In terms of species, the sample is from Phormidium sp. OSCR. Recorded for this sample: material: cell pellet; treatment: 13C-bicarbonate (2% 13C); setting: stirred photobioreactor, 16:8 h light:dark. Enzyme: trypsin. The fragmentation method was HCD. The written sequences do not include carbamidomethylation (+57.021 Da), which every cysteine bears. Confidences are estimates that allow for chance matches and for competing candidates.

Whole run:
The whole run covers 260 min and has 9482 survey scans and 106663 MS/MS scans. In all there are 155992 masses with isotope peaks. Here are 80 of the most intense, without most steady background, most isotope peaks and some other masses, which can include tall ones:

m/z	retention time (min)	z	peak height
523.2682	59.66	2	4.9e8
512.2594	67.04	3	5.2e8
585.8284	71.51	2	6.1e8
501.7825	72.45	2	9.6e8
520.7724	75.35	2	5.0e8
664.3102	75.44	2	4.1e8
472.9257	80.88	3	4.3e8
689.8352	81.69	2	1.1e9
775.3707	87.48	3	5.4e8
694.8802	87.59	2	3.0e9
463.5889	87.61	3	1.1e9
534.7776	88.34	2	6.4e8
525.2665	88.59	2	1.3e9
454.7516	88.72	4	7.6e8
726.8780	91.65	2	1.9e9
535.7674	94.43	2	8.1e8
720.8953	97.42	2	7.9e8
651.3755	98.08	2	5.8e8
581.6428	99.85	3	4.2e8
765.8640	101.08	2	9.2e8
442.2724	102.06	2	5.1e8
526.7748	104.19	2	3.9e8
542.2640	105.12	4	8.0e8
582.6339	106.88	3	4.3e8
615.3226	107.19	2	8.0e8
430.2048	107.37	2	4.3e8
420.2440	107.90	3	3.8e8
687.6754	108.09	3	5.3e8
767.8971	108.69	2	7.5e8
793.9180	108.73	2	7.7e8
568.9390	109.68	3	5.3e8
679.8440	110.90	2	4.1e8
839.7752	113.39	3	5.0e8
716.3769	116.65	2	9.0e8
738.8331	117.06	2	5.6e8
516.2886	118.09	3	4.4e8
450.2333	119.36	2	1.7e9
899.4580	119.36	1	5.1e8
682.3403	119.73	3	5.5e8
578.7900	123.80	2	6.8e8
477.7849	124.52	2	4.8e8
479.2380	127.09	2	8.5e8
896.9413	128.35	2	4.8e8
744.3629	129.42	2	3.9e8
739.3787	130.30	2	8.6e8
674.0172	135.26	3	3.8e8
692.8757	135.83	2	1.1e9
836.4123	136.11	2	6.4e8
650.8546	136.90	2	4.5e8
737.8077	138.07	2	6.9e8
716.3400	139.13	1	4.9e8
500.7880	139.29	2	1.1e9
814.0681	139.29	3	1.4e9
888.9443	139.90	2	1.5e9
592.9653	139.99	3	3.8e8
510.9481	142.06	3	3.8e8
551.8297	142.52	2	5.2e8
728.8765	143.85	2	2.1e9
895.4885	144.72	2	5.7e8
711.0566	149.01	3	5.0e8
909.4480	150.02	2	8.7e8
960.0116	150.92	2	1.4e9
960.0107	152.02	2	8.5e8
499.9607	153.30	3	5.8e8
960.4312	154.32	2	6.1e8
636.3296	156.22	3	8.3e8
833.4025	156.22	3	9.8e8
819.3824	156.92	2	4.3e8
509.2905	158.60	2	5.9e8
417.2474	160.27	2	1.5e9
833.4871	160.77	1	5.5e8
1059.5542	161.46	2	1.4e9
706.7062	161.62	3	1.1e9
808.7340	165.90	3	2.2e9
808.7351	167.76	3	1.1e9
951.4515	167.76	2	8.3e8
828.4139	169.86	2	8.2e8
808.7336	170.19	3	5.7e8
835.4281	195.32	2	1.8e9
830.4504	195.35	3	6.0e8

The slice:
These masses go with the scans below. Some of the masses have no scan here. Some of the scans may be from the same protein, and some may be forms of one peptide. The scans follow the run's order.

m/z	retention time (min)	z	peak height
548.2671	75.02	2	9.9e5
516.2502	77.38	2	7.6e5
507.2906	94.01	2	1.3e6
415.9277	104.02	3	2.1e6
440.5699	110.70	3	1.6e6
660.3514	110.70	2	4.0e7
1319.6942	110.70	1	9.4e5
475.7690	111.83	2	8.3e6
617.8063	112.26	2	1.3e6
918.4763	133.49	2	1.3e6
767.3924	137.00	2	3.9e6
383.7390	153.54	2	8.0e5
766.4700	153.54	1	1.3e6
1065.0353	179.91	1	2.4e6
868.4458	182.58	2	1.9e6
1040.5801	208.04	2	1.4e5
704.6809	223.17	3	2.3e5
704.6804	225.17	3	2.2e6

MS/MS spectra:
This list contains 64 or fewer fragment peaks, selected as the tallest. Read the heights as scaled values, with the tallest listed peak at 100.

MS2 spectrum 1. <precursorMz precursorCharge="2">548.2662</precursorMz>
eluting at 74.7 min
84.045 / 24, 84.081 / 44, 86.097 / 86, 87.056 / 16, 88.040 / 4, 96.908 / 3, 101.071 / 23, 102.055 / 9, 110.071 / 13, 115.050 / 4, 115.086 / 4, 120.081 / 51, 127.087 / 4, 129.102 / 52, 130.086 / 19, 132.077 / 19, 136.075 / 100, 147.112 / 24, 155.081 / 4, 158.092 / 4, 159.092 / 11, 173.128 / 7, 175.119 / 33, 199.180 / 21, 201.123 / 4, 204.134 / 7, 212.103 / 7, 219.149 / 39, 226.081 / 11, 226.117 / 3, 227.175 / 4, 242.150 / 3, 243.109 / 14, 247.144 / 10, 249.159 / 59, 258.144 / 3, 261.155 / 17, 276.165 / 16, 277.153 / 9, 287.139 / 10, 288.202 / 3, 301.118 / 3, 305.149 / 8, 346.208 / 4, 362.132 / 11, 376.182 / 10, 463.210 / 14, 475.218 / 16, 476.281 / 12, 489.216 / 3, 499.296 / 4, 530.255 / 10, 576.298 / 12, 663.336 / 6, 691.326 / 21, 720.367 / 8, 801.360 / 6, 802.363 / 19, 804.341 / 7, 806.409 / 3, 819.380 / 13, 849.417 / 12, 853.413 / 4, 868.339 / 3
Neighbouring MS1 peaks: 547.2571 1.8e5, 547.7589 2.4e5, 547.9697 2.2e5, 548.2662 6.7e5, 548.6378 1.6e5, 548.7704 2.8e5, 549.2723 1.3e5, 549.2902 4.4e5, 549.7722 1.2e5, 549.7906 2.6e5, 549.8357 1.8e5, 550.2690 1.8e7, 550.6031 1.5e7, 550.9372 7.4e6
Matched peaks:
- 147.112: y1 +K
- 204.134: y2 +G
- 261.155: y3 +G
- 376.182: y4 +D
- 463.210: y5 +S
- 576.298: y6 +L
- 691.326: y7 +D
- 819.380: y8 +Q
- 277.153: b2 +YL
- 129.102: y1-H2O
- 130.086: y1-NH3
- 802.363: y8-NH3
- 249.159: a2
- 87.056: int(GG-CO)
- 115.050: int(GG)
- 173.128: int(LS-CO)
- 201.123: int(LS)
- 242.150: int(LQ)
- 84.045: immonium Q-NH3
- 84.081: immonium K-NH3
- 86.097: immonium L/I
- 88.040: immonium D
- 101.071: immonium Q
- 136.075: immonium Y
Likeliest peptide: YLQDLSDGGK
Confidence in the match: probable, 90%

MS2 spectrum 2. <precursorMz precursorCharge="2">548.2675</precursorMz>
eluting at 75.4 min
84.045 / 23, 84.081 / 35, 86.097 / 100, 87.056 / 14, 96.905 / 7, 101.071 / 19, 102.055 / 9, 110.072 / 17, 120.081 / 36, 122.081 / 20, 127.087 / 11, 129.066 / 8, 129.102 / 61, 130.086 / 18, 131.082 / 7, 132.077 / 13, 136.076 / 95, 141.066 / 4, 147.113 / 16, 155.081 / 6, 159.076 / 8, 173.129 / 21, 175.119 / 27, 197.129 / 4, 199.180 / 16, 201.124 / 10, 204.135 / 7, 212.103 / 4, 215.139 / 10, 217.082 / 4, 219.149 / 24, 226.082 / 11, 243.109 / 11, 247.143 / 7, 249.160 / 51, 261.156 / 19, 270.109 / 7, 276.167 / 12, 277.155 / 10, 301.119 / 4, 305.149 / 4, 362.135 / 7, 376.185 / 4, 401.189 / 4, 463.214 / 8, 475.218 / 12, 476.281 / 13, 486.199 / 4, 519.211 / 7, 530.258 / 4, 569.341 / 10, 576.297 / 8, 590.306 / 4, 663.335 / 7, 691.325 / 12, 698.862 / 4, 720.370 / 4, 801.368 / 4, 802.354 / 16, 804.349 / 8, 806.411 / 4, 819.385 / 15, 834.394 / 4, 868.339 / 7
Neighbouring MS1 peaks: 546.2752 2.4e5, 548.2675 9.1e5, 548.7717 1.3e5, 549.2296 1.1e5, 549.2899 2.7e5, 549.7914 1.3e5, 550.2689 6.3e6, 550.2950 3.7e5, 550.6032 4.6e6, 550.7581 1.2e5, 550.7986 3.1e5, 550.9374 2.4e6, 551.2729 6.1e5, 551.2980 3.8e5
The same precursor as scan 1. Shared peaks include that scan's y1, y2, y3, y4, y5, y6, y7 and y8.
Matched peaks:
- 147.113: y1 +K
- 204.135: y2 +G
- 261.156: y3 +G
- 376.185: y4 +D
- 463.214: y5 +S
- 576.297: y6 +L
- 691.325: y7 +D
- 819.385: y8 +Q
- 277.155: b2 +YL
- 129.102: y1-H2O
- 130.086: y1-NH3
- 801.368: y8-H2O
- 802.354: y8-NH3
- 401.189: y8-H2O++
- 249.160: a2
- 173.129: int(LS-CO)
- 201.124: int(LS)
- 84.045: immonium Q-NH3
- 84.081: immonium K-NH3
- 86.097: immonium L/I
- 101.071: immonium Q
- 136.076: immonium Y
Likeliest peptide: YLQDLSDGGK
Confidence in the match: secure, 99%

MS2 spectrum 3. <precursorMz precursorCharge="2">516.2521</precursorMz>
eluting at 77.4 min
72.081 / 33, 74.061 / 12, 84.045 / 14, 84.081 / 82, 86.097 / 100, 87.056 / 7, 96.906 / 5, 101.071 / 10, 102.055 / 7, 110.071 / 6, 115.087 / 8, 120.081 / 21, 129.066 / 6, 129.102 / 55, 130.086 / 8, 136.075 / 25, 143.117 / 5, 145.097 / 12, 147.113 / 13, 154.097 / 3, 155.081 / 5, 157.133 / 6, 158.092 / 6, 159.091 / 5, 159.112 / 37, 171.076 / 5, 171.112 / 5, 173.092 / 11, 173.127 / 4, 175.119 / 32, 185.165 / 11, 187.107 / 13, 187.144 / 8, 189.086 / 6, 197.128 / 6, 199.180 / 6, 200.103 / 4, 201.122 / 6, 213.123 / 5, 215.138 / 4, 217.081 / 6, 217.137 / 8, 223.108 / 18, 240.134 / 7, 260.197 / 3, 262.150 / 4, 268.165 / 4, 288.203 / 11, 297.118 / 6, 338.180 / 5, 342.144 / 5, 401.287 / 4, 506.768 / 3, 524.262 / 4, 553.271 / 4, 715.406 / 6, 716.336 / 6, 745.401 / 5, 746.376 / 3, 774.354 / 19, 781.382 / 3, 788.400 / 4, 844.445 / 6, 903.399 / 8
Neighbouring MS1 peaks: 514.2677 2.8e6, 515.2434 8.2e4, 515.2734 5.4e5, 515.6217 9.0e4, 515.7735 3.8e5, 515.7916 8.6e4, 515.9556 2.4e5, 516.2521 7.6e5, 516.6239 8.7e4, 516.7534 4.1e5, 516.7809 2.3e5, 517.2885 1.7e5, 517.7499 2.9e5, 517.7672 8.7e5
Matched peaks:
- 175.119: y1 +R
- 338.180: y2 +Y
- 524.262: y3 +W
- 774.354: y5 +SY
- 903.399: y6 +E
- 158.092: y1-NH3
- 240.134: b2-H2O
- 84.045: immonium E-H2O
- 84.081: immonium K-NH3
- 102.055: immonium E
- 136.075: immonium Y
- 159.091: immonium W
Likeliest peptide: KESYWYR
Confidence in the match: probable, 90%

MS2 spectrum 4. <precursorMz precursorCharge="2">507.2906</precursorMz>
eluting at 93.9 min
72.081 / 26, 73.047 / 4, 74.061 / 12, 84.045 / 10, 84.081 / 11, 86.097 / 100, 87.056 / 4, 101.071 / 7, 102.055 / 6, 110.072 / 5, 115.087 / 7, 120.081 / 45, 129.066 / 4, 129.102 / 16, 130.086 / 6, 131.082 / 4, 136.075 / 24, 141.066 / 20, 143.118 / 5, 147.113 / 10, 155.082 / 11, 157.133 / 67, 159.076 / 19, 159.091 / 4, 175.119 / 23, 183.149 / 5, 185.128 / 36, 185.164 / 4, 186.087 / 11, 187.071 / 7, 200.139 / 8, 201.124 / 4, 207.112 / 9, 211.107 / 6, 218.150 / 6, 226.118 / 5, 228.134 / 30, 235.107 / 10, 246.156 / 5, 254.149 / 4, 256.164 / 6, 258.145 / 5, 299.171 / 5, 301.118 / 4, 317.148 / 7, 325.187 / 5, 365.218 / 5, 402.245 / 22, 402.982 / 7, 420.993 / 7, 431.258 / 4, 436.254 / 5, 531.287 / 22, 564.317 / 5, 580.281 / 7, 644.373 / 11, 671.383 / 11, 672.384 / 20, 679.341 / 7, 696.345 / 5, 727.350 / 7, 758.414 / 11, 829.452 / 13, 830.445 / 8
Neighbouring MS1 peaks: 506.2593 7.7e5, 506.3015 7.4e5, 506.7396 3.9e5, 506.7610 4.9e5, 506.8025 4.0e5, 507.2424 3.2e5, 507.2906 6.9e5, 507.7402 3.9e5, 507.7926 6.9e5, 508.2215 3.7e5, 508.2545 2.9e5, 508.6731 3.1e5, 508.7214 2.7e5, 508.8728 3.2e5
Matched peaks:
- 175.119: y1 +R
- 246.156: y2 +A
- 402.245: y4 +GV
- 531.287: y5 +E
- 644.373: y6 +L
- 758.414: y7 +N
- 829.452: y8 +A
- 185.128: b2 +AL
- 256.164: b3 +A
- 157.133: a2
- 159.076: int(EG-CO)
- 186.087: int(AN)
- 187.071: int(EG)
- 200.139: int(NL-CO)
- 228.134: int(NL)
- 299.171: int(LAN)
- 72.081: immonium V
- 84.045: immonium E-H2O
- 86.097: immonium L/I
- 87.056: immonium N
- 102.055: immonium E
Likeliest peptide: ALANLEGVAR
Confidence in the match: secure, 99%

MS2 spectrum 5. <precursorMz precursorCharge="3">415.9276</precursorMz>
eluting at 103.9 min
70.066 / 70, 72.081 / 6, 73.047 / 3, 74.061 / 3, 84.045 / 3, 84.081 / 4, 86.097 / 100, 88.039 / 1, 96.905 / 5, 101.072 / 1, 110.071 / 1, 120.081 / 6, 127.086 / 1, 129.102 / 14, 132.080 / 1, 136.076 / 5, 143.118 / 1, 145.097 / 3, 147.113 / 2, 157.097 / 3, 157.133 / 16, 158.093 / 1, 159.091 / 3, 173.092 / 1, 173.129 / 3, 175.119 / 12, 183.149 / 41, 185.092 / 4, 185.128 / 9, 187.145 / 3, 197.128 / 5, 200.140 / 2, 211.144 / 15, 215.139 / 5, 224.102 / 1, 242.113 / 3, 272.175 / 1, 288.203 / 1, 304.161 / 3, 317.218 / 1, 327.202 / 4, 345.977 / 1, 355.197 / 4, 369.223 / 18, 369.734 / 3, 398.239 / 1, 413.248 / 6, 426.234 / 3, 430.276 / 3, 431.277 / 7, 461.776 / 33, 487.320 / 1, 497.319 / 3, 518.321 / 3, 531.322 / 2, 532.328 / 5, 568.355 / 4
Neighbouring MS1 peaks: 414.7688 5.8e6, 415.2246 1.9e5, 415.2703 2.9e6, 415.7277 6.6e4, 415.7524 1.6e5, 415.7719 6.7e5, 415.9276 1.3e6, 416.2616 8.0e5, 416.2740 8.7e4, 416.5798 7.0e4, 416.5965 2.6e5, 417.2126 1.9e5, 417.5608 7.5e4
Matched peaks:
- 175.119: y1 +R
- 272.175: y2 +P
- 369.223: y3 +P
- 497.319: y4 +K
- 568.355: y5 +A
- 369.734: y7++ +GL
- 413.248: y8++ +S
- 461.776: y9++ +P
- 518.321: y10++ +L
- 211.144: b2 +LP
- 158.093: y1-NH3
- 430.276: b9-H2O++
- 183.149: a2
- 157.097: int(PS-CO)
- 157.133: int(LA-CO)
- 185.092: int(PS)
- 185.128: int(LA)
- 200.140: int(AK)
- 224.102: int(PSG-H2O)
- 242.113: int(PSG)
- 355.197: int(LPSG)
- 426.234: int(PSGLA)
- 70.066: immonium P
- 84.081: immonium K-NH3
- 86.097: immonium L/I
Likeliest peptide: LPLPSGLAKPPR
Confidence in the match: secure, 99%

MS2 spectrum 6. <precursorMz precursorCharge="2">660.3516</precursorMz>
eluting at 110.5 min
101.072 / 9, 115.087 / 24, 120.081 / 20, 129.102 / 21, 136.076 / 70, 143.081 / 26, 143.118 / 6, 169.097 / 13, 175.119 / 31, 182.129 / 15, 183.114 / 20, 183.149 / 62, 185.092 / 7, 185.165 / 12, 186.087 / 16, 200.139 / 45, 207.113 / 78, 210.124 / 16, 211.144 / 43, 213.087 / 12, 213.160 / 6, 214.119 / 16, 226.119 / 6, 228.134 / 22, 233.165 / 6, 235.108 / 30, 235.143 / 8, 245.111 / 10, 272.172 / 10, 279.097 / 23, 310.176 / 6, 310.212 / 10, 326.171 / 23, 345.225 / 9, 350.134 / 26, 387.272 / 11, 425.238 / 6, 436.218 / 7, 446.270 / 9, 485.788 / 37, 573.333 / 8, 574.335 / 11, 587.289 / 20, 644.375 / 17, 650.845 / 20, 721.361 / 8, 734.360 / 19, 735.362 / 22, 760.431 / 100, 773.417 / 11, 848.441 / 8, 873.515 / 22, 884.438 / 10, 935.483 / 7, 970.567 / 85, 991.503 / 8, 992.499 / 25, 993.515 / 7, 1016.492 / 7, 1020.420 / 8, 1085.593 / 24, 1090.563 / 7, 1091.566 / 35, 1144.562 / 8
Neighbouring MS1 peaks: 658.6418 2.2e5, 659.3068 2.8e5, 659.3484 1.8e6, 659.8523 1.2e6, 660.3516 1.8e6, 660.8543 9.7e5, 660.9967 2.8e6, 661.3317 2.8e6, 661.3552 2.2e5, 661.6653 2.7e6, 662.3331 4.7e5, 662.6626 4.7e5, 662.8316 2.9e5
Matched peaks:
- 175.119: y1 +R
- 345.225: y3 +GL
- 446.270: y4 +T
- 574.335: y5 +Q
- 760.431: y7 +VS
- 873.515: y8 +I
- 970.567: y9 +P
- 485.788: y9++
- 1085.593: y10 +D
- 235.108: b2 +AY
- 350.134: b3 +D
- 207.113: a2
- 183.149: int(PI-CO)
- 185.092: int(DP-CO)
- 185.165: int(IV-CO)
- 211.144: int(PI)
- 213.087: int(DP)
- 213.160: int(IV)
- 279.097: int(YD)
- 310.212: int(PIV)
- 326.171: int(DPI)
- 425.238: int(DPIV)
- 101.072: immonium Q
- 136.076: immonium Y
Likeliest peptide: AYDPIVSQTGLR
Confidence in the match: secure, 99%
Likely also present: AAAANYFKQDQEAADLVR/3 at m/z 661.00, with b2 143.081, b3 214.119, y3 387.272, y5 573.333, y6 644.375, y7 773.417, y10 1144.562

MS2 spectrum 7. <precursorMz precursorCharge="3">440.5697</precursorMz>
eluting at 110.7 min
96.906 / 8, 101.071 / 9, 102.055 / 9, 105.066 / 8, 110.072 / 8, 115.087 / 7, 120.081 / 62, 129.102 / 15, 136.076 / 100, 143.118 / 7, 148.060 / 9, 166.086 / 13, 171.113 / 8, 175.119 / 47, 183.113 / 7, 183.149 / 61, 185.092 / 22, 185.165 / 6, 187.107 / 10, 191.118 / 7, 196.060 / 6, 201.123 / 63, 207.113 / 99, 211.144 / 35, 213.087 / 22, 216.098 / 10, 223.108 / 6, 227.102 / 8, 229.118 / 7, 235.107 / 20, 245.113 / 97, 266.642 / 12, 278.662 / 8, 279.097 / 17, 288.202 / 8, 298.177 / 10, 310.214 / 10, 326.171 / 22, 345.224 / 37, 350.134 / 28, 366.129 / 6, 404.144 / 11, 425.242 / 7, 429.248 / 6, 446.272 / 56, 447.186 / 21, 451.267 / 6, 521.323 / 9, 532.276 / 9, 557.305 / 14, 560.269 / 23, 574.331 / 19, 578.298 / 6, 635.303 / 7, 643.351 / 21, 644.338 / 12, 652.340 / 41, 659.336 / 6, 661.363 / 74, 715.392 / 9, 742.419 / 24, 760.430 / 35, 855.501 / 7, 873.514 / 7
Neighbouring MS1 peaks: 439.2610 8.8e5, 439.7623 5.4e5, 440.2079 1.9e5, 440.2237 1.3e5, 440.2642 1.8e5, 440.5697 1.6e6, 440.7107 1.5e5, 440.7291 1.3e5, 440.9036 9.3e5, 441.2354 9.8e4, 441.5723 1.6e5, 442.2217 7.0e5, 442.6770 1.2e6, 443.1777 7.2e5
The same neutral mass as scan 6, at another charge and at about the same time. Recurring here: that scan's b2, b3, y1, y3, y4, y5, y7 and y8.
Matched peaks:
- 175.119: y1 +R
- 288.202: y2 +L
- 345.224: y3 +G
- 446.272: y4 +T
- 574.331: y5 +Q
- 661.363: y6 +S
- 760.430: y7 +V
- 873.514: y8 +I
- 235.107: b2 +AY
- 350.134: b3 +D
- 447.186: b4 +P
- 560.269: b5 +I
- 659.336: b6 +V
- 429.248: y4-NH3
- 557.305: y5-NH3
- 278.662: y5-H2O++
- 643.351: y6-H2O
- 644.338: y6-NH3
- 742.419: y7-H2O
- 855.501: y8-H2O
- 207.113: a2
- 532.276: a5
- 143.118: int(GL-CO)
- 171.113: int(GL)
- 183.149: int(PI-CO)
- 185.092: int(DP-CO)
- 187.107: int(VS)
- 211.144: int(PI)
- 213.087: int(DP)
- 216.098: int(SQ)
- 279.097: int(YD)
- 310.214: int(PIV)
- 326.171: int(DPI)
- 425.242: int(DPIV)
- 101.071: immonium Q
- 136.076: immonium Y
Likeliest peptide: AYDPIVSQTGLR
Confidence in the match: secure, 99%

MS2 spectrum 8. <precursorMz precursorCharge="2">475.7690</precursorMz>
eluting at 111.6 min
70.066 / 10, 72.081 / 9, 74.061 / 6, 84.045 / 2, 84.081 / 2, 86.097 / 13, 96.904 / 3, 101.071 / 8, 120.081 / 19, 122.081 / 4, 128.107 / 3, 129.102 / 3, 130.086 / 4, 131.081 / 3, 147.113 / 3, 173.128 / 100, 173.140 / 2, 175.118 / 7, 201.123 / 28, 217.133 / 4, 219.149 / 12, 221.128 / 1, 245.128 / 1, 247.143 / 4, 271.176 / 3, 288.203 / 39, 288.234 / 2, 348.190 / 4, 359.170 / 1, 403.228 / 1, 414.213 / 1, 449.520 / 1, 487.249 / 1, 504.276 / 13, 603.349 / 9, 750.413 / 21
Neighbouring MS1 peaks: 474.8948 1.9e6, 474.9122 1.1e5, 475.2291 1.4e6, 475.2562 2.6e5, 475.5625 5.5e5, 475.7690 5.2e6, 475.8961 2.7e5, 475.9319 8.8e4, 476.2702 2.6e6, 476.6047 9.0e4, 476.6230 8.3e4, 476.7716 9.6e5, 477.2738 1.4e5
Matched peaks: -
Likeliest peptide: not identified

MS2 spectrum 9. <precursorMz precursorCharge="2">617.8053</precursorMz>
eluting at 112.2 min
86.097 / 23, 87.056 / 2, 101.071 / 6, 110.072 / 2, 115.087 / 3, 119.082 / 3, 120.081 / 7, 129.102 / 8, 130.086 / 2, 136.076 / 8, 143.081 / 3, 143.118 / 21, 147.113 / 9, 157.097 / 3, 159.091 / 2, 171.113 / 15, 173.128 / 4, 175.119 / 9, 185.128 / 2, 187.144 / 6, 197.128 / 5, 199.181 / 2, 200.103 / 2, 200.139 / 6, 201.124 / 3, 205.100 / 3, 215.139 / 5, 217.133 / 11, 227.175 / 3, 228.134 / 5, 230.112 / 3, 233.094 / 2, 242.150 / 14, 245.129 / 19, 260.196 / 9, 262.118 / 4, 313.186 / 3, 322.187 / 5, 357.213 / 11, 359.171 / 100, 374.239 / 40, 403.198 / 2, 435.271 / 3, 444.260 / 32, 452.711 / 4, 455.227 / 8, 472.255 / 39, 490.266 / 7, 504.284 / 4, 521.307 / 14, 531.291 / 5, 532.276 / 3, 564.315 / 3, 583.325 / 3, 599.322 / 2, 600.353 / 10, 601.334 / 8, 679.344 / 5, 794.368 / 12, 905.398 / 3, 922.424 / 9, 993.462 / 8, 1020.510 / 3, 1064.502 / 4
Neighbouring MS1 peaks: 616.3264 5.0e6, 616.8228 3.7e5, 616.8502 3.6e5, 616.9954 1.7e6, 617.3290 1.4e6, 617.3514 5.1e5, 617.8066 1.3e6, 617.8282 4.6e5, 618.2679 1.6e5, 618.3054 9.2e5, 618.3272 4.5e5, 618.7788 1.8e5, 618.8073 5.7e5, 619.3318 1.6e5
Matched peaks:
- 175.119: y1 +R
- 322.187: y2 +F
- 435.271: y3 +I
- 564.315: y4 +E
- 679.344: y5 +D
- 794.368: y6 +D
- 922.424: y7 +Q
- 993.462: y8 +A
- 1064.502: y9 +A
- 171.113: b2 +GL
- 242.150: b3 +A
- 313.186: b4 +A
- 905.398: y7-NH3
- 452.711: y7-H2O++
- 143.118: a2
- 86.097: immonium L/I
- 101.071: immonium Q
- 120.081: immonium F
Likeliest peptide: GLAAQDDEIFR
Confidence in the match: secure, 99%

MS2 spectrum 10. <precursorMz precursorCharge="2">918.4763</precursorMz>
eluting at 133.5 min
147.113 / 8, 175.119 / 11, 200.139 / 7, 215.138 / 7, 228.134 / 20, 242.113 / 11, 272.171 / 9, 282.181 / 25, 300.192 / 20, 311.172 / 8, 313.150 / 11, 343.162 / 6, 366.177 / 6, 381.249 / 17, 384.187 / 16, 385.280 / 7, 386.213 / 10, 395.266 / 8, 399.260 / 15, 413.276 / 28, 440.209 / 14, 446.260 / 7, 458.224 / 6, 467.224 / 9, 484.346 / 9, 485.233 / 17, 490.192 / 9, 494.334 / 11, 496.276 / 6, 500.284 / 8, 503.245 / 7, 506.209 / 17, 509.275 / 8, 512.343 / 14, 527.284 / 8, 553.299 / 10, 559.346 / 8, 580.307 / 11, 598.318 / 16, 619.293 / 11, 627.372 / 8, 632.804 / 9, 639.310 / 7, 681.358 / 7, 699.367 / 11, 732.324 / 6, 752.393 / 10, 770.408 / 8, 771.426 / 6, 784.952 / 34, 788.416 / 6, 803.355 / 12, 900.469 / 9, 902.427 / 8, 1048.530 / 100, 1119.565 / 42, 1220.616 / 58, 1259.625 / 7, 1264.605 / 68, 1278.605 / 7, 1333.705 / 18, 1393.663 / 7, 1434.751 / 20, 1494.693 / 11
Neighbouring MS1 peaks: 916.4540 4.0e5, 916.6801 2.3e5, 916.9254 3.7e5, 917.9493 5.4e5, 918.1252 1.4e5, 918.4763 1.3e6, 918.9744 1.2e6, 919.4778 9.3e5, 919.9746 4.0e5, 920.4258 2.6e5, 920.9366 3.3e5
Matched peaks:
- 147.113: y1 +K
- 446.260: y4 +EAV
- 559.346: y5 +L
- 1119.565: y10
- 1220.616: y11 +T
- 1333.705: y12 +L
- 1434.751: y13 +T
- 503.245: b6
- 788.416: b9 +LTA
- 1048.530: b11 +PY
- 300.192: y3-NH3
- 313.150: b4-H2O
- 384.187: b5-H2O
- 485.233: b6-H2O
- 598.318: b7-H2O
- 699.367: b8-H2O
- 770.408: b9-H2O
- 343.162: int(NDL)
- 490.192: int(PYND)
- 732.324: int(PYNDLE)
Likeliest peptide: AATSATLTAPYNDLEAVK
Confidence in the match: secure, 99%

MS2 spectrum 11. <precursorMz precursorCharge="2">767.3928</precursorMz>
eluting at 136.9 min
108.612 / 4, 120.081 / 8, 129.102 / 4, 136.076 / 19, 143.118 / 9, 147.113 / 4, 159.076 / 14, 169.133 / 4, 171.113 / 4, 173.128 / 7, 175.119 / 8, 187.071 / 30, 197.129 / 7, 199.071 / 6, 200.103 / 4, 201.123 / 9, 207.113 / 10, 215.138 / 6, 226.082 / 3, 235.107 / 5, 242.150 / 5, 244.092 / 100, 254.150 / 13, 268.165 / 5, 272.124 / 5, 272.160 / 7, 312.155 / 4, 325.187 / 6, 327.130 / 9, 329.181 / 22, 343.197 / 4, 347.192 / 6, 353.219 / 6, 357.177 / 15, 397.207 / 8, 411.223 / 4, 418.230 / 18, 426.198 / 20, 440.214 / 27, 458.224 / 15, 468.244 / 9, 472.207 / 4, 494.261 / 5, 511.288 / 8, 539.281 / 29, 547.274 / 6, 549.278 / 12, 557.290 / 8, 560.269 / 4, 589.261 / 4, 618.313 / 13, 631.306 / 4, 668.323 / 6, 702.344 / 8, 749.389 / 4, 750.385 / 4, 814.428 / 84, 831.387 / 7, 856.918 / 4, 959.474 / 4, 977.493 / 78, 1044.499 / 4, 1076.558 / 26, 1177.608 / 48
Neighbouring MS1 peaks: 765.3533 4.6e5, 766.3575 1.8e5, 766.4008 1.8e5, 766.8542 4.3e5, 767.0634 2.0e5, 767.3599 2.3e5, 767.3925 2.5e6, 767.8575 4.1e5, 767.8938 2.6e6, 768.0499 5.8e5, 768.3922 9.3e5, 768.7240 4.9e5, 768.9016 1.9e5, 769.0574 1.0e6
Matched peaks:
- 147.113: y1 +K
- 347.192: y3 +AE
- 418.230: y4 +A
- 547.274: y5 +E
- 618.313: y6 +A
- 814.428: y8 +PV
- 977.493: y9 +Y
- 1076.558: y10 +V
- 1177.608: y11 +T
- 187.071: b2 +DA
- 244.092: b3 +G
- 357.177: b4 +L
- 458.224: b5 +T
- 557.290: b6 +V
- 129.102: y1-H2O
- 329.181: y3-H2O
- 959.474: y9-H2O
- 226.082: b3-H2O
- 440.214: b5-H2O
- 539.281: b6-H2O
- 702.344: b7-H2O
- 159.076: a2
- 143.118: int(GL-CO)
- 169.133: int(PV-CO)
- 171.113: int(GL)
- 173.128: int(TV-CO)
- 197.129: int(PV)
- 201.123: int(TV)
- 215.138: int(LT)
- 242.150: int(AGL)
- 254.150: int(GLT-H2O)
- 268.165: int(PVA)
- 272.124: int(AEA)
- 272.160: int(GLT)
- 343.197: int(AGLT)
- 397.207: int(PVAE)
- 468.244: int(PVAEA)
- 136.076: immonium Y
Likeliest peptide: DAGLTVYPVAEAAEK
Confidence in the match: secure, 99%

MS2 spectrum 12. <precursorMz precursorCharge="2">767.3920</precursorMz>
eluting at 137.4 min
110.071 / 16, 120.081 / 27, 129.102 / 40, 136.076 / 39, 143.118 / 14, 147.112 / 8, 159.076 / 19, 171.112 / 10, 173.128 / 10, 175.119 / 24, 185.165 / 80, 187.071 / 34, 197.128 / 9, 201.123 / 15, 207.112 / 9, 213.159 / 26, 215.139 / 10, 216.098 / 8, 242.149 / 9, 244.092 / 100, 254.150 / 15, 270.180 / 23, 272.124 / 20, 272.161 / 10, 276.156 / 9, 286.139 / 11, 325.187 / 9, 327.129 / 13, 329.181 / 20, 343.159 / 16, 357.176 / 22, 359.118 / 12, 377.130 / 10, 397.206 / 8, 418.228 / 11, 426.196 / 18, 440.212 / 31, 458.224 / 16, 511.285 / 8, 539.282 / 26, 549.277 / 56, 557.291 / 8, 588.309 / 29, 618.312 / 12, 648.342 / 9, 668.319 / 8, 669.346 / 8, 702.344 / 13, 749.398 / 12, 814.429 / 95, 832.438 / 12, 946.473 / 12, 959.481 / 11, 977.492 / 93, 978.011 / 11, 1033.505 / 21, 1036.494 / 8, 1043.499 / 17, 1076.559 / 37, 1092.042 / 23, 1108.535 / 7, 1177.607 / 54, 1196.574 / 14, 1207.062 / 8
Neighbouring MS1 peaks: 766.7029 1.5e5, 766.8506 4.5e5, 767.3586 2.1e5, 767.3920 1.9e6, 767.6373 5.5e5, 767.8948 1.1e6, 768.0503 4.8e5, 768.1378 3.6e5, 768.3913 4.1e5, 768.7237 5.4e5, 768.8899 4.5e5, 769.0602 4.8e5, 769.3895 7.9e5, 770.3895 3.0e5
The same precursor as scan 11. Shared peaks include scan 11's b6, y1, y4, y6, y8, y9, y10 and y11.
Matched peaks:
- 147.112: y1 +K
- 276.156: y2 +E
- 418.228: y4 +AA
- 618.312: y6 +AE
- 814.429: y8 +PV
- 977.492: y9 +Y
- 1076.559: y10 +V
- 1177.607: y11 +T
- 187.071: b2 +DA
- 244.092: b3 +G
- 357.176: b4 +L
- 458.224: b5 +T
- 557.291: b6 +V
- 129.102: y1-H2O
- 329.181: y3-H2O
- 959.481: y9-H2O
- 440.212: b5-H2O
- 539.282: b6-H2O
- 702.344: b7-H2O
- 159.076: a2
- 216.098: a3
- 143.118: int(GL-CO)
- 171.112: int(GL)
- 173.128: int(TV-CO)
- 197.128: int(PV)
- 201.123: int(TV)
- 215.139: int(LT)
- 242.149: int(AGL)
- 254.150: int(GLT-H2O)
- 272.124: int(AEA)
- 272.161: int(GLT)
- 343.159: int(AEAA)
- 397.206: int(PVAE)
- 136.076: immonium Y
Likeliest peptide: DAGLTVYPVAEAAEK
Confidence in the match: secure, 99%

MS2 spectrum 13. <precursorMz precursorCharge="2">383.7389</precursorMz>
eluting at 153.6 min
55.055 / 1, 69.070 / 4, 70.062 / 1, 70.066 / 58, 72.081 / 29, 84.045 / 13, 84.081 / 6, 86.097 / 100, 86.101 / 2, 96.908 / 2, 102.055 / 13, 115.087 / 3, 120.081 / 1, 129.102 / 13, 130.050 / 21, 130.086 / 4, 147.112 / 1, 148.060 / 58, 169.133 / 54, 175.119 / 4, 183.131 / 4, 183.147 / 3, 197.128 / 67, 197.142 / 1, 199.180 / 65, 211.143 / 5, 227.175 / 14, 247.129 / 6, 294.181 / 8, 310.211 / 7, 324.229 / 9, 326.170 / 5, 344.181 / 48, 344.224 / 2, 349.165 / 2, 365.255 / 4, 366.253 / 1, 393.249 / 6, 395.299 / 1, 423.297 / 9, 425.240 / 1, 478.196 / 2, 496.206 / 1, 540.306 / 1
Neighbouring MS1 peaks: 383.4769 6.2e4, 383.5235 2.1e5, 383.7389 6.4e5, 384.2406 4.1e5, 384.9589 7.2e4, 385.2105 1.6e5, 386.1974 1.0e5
Matched peaks:
- 148.060: y1 +E
- 247.129: y2 +V
- 344.181: y3 +P
- 540.306: y5 +PV
- 227.175: b2 +LI
- 324.229: b3 +P
- 423.297: b4 +V
- 130.050: y1-H2O
- 326.170: y3-H2O
- 425.240: y4-H2O
- 199.180: a2
- 395.299: a4
- 169.133: int(PV-CO)
- 183.147: int(IP-CO)
- 197.128: int(PV)
- 211.143: int(IP)
- 294.181: int(PVP)
- 310.211: int(IPV)
- 393.249: int(PVPV)
- 70.066: immonium P
- 72.081: immonium V
- 84.045: immonium E-H2O
- 86.097: immonium L/I
- 102.055: immonium E
Likeliest peptide: LIPVPVE
Confidence in the match: probable, 95%
Protein: Peptidase M50 (Osc7112_4217, K9VMW6, Phormidium nigroviride)

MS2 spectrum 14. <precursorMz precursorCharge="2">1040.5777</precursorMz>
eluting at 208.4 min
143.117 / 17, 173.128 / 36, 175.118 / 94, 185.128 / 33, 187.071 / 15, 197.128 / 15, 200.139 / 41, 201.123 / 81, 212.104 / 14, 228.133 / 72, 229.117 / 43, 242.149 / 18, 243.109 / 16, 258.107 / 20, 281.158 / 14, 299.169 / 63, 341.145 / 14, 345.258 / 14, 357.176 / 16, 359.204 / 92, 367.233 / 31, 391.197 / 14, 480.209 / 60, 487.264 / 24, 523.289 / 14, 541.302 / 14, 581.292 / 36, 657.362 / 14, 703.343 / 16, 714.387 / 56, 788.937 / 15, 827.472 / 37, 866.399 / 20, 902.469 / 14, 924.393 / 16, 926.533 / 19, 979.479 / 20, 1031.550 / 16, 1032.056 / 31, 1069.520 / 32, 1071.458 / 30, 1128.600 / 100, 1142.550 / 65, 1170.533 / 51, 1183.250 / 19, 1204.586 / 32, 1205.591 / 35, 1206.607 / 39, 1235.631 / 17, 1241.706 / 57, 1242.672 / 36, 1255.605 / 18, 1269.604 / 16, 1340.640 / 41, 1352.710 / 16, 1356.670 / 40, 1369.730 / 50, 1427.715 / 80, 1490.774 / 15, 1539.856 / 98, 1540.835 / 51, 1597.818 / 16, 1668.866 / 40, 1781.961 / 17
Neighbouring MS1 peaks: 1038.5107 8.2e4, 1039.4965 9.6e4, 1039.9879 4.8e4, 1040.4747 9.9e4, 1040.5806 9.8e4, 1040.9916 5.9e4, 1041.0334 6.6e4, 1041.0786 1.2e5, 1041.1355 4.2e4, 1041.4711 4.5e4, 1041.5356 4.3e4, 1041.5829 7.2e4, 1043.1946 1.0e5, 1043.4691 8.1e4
Matched peaks: -
Likeliest peptide: unknown

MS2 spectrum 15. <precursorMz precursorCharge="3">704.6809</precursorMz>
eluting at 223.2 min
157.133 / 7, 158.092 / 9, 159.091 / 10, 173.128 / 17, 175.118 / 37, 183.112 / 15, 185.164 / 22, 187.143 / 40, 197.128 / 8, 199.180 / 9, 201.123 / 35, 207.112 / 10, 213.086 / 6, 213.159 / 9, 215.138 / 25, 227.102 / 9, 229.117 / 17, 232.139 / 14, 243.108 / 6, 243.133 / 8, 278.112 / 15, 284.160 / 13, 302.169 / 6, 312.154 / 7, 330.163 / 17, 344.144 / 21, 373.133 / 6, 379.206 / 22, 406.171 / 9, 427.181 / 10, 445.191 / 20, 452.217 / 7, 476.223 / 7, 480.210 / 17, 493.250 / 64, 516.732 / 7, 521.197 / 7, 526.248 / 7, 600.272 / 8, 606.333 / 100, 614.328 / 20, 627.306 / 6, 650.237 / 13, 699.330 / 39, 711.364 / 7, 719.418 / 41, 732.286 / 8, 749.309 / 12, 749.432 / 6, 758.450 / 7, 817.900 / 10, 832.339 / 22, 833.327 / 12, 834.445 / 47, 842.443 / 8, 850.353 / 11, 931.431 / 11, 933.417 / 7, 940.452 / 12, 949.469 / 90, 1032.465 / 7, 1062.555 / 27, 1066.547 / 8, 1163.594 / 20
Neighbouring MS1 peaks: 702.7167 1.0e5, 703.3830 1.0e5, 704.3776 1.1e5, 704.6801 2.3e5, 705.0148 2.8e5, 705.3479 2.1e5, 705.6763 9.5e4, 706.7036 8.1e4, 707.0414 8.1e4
Matched peaks:
- 175.118: y1 +R
- 232.139: y2 +G
- 379.206: y3 +F
- 493.250: y4 +N
- 606.333: y5 +L
- 719.418: y6 +I
- 834.445: y7 +D
- 949.469: y8 +D
- 1062.555: y9 +L
- 1163.594: y10 +T
- 278.112: b2 +YN
- 406.171: b3 +Q
- 521.197: b4 +D
- 650.237: b5 +E
- 749.309: b6 +V
- 850.353: b7 +T
- 158.092: y1-NH3
- 476.223: y4-NH3
- 732.286: b6-NH3
- 832.339: b7-H2O
- 833.327: b7-NH3
- 1032.465: b9-H2O
- 173.128: int(VT-CO)
- 183.112: int(VT-H2O)
- 187.143: int(TL-CO)
- 197.128: int(TL-H2O)
- 201.123: int(VT)
- 215.138: int(TL)
- 229.117: int(EV)
- 243.108: int(NQ)
- 284.160: int(TVT-H2O)
- 302.169: int(TVT)
- 312.154: int(EVT-H2O)
- 330.163: int(EVT)
- 344.144: int(DEV)
- 373.133: int(QDE)
- 445.191: int(DEVT)
Likeliest peptide: YNQDEVTVTLDDILNFGR
Confidence in the match: secure, 99%

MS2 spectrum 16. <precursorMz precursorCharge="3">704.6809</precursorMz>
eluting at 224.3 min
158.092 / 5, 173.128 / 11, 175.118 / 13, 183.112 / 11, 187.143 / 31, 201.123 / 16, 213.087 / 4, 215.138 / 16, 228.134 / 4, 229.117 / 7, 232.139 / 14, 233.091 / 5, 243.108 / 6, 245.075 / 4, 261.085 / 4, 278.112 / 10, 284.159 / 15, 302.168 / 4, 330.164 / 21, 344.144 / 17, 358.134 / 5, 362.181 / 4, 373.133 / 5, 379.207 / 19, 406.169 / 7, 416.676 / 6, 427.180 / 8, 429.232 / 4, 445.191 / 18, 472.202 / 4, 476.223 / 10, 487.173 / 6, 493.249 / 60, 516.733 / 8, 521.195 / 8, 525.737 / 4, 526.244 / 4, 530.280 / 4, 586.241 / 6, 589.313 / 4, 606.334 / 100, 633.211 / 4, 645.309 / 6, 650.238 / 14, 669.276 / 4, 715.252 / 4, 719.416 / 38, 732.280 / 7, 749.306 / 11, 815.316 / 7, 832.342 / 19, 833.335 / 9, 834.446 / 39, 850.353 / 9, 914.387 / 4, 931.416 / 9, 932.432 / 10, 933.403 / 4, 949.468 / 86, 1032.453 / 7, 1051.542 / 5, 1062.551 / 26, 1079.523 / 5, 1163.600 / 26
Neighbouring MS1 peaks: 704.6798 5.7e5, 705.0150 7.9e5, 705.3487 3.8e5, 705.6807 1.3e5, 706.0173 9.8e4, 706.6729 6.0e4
The same precursor as scan 15. Recurring here: scan 15's y3, y4, y5, y6, y7, y8, y9 and y10.
Matched peaks:
- 175.118: y1 +R
- 232.139: y2 +G
- 379.207: y3 +F
- 493.249: y4 +N
- 606.334: y5 +L
- 719.416: y6 +I
- 834.446: y7 +D
- 949.468: y8 +D
- 1062.551: y9 +L
- 1163.600: y10 +T
- 278.112: b2 +YN
- 406.169: b3 +Q
- 521.195: b4 +D
- 650.238: b5 +E
- 749.306: b6 +V
- 850.353: b7 +T
- 158.092: y1-NH3
- 362.181: y3-NH3
- 476.223: y4-NH3
- 261.085: b2-NH3
- 633.211: b5-NH3
- 732.280: b6-NH3
- 832.342: b7-H2O
- 833.335: b7-NH3
- 931.416: b8-H2O
- 1032.453: b9-H2O
- 173.128: int(VT-CO)
- 183.112: int(VT-H2O)
- 187.143: int(TL-CO)
- 201.123: int(VT)
- 215.138: int(TL)
- 228.134: int(LN)
- 229.117: int(EV)
- 243.108: int(NQ)
- 245.075: int(DE)
- 284.159: int(TVT-H2O)
- 302.168: int(TVT)
- 330.164: int(EVT)
- 344.144: int(DEV)
- 358.134: int(NQD)
- 373.133: int(QDE)
- 429.232: int(EVTV)
- 445.191: int(DEVT)
- 472.202: int(QDEV)
- 487.173: int(NQDE)
Likeliest peptide: YNQDEVTVTLDDILNFGR
Confidence in the match: secure, 99%

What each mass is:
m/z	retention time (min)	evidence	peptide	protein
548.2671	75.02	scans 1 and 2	YLQDLSDGGK	-
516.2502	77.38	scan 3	KESYWYR	-
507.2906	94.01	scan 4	ALANLEGVAR	-
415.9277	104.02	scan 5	LPLPSGLAKPPR	-
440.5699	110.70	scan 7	AYDPIVSQTGLR	-
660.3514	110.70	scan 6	AYDPIVSQTGLR	-
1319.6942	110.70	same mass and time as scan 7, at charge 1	AYDPIVSQTGLR	-
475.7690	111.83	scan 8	no label	-
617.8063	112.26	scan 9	GLAAQDDEIFR	-
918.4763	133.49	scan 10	AATSATLTAPYNDLEAVK	-
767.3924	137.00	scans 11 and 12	DAGLTVYPVAEAAEK	-
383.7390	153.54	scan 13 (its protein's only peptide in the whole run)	LIPVPVE	Peptidase M50 (K9VMW6) (rests on one peptide)
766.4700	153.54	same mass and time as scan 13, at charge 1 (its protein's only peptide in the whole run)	LIPVPVE	Peptidase M50 (K9VMW6) (rests on one peptide)
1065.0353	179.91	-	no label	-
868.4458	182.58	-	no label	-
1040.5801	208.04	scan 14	no label	-
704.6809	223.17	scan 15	YNQDEVTVTLDDILNFGR	-
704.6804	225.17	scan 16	YNQDEVTVTLDDILNFGR	-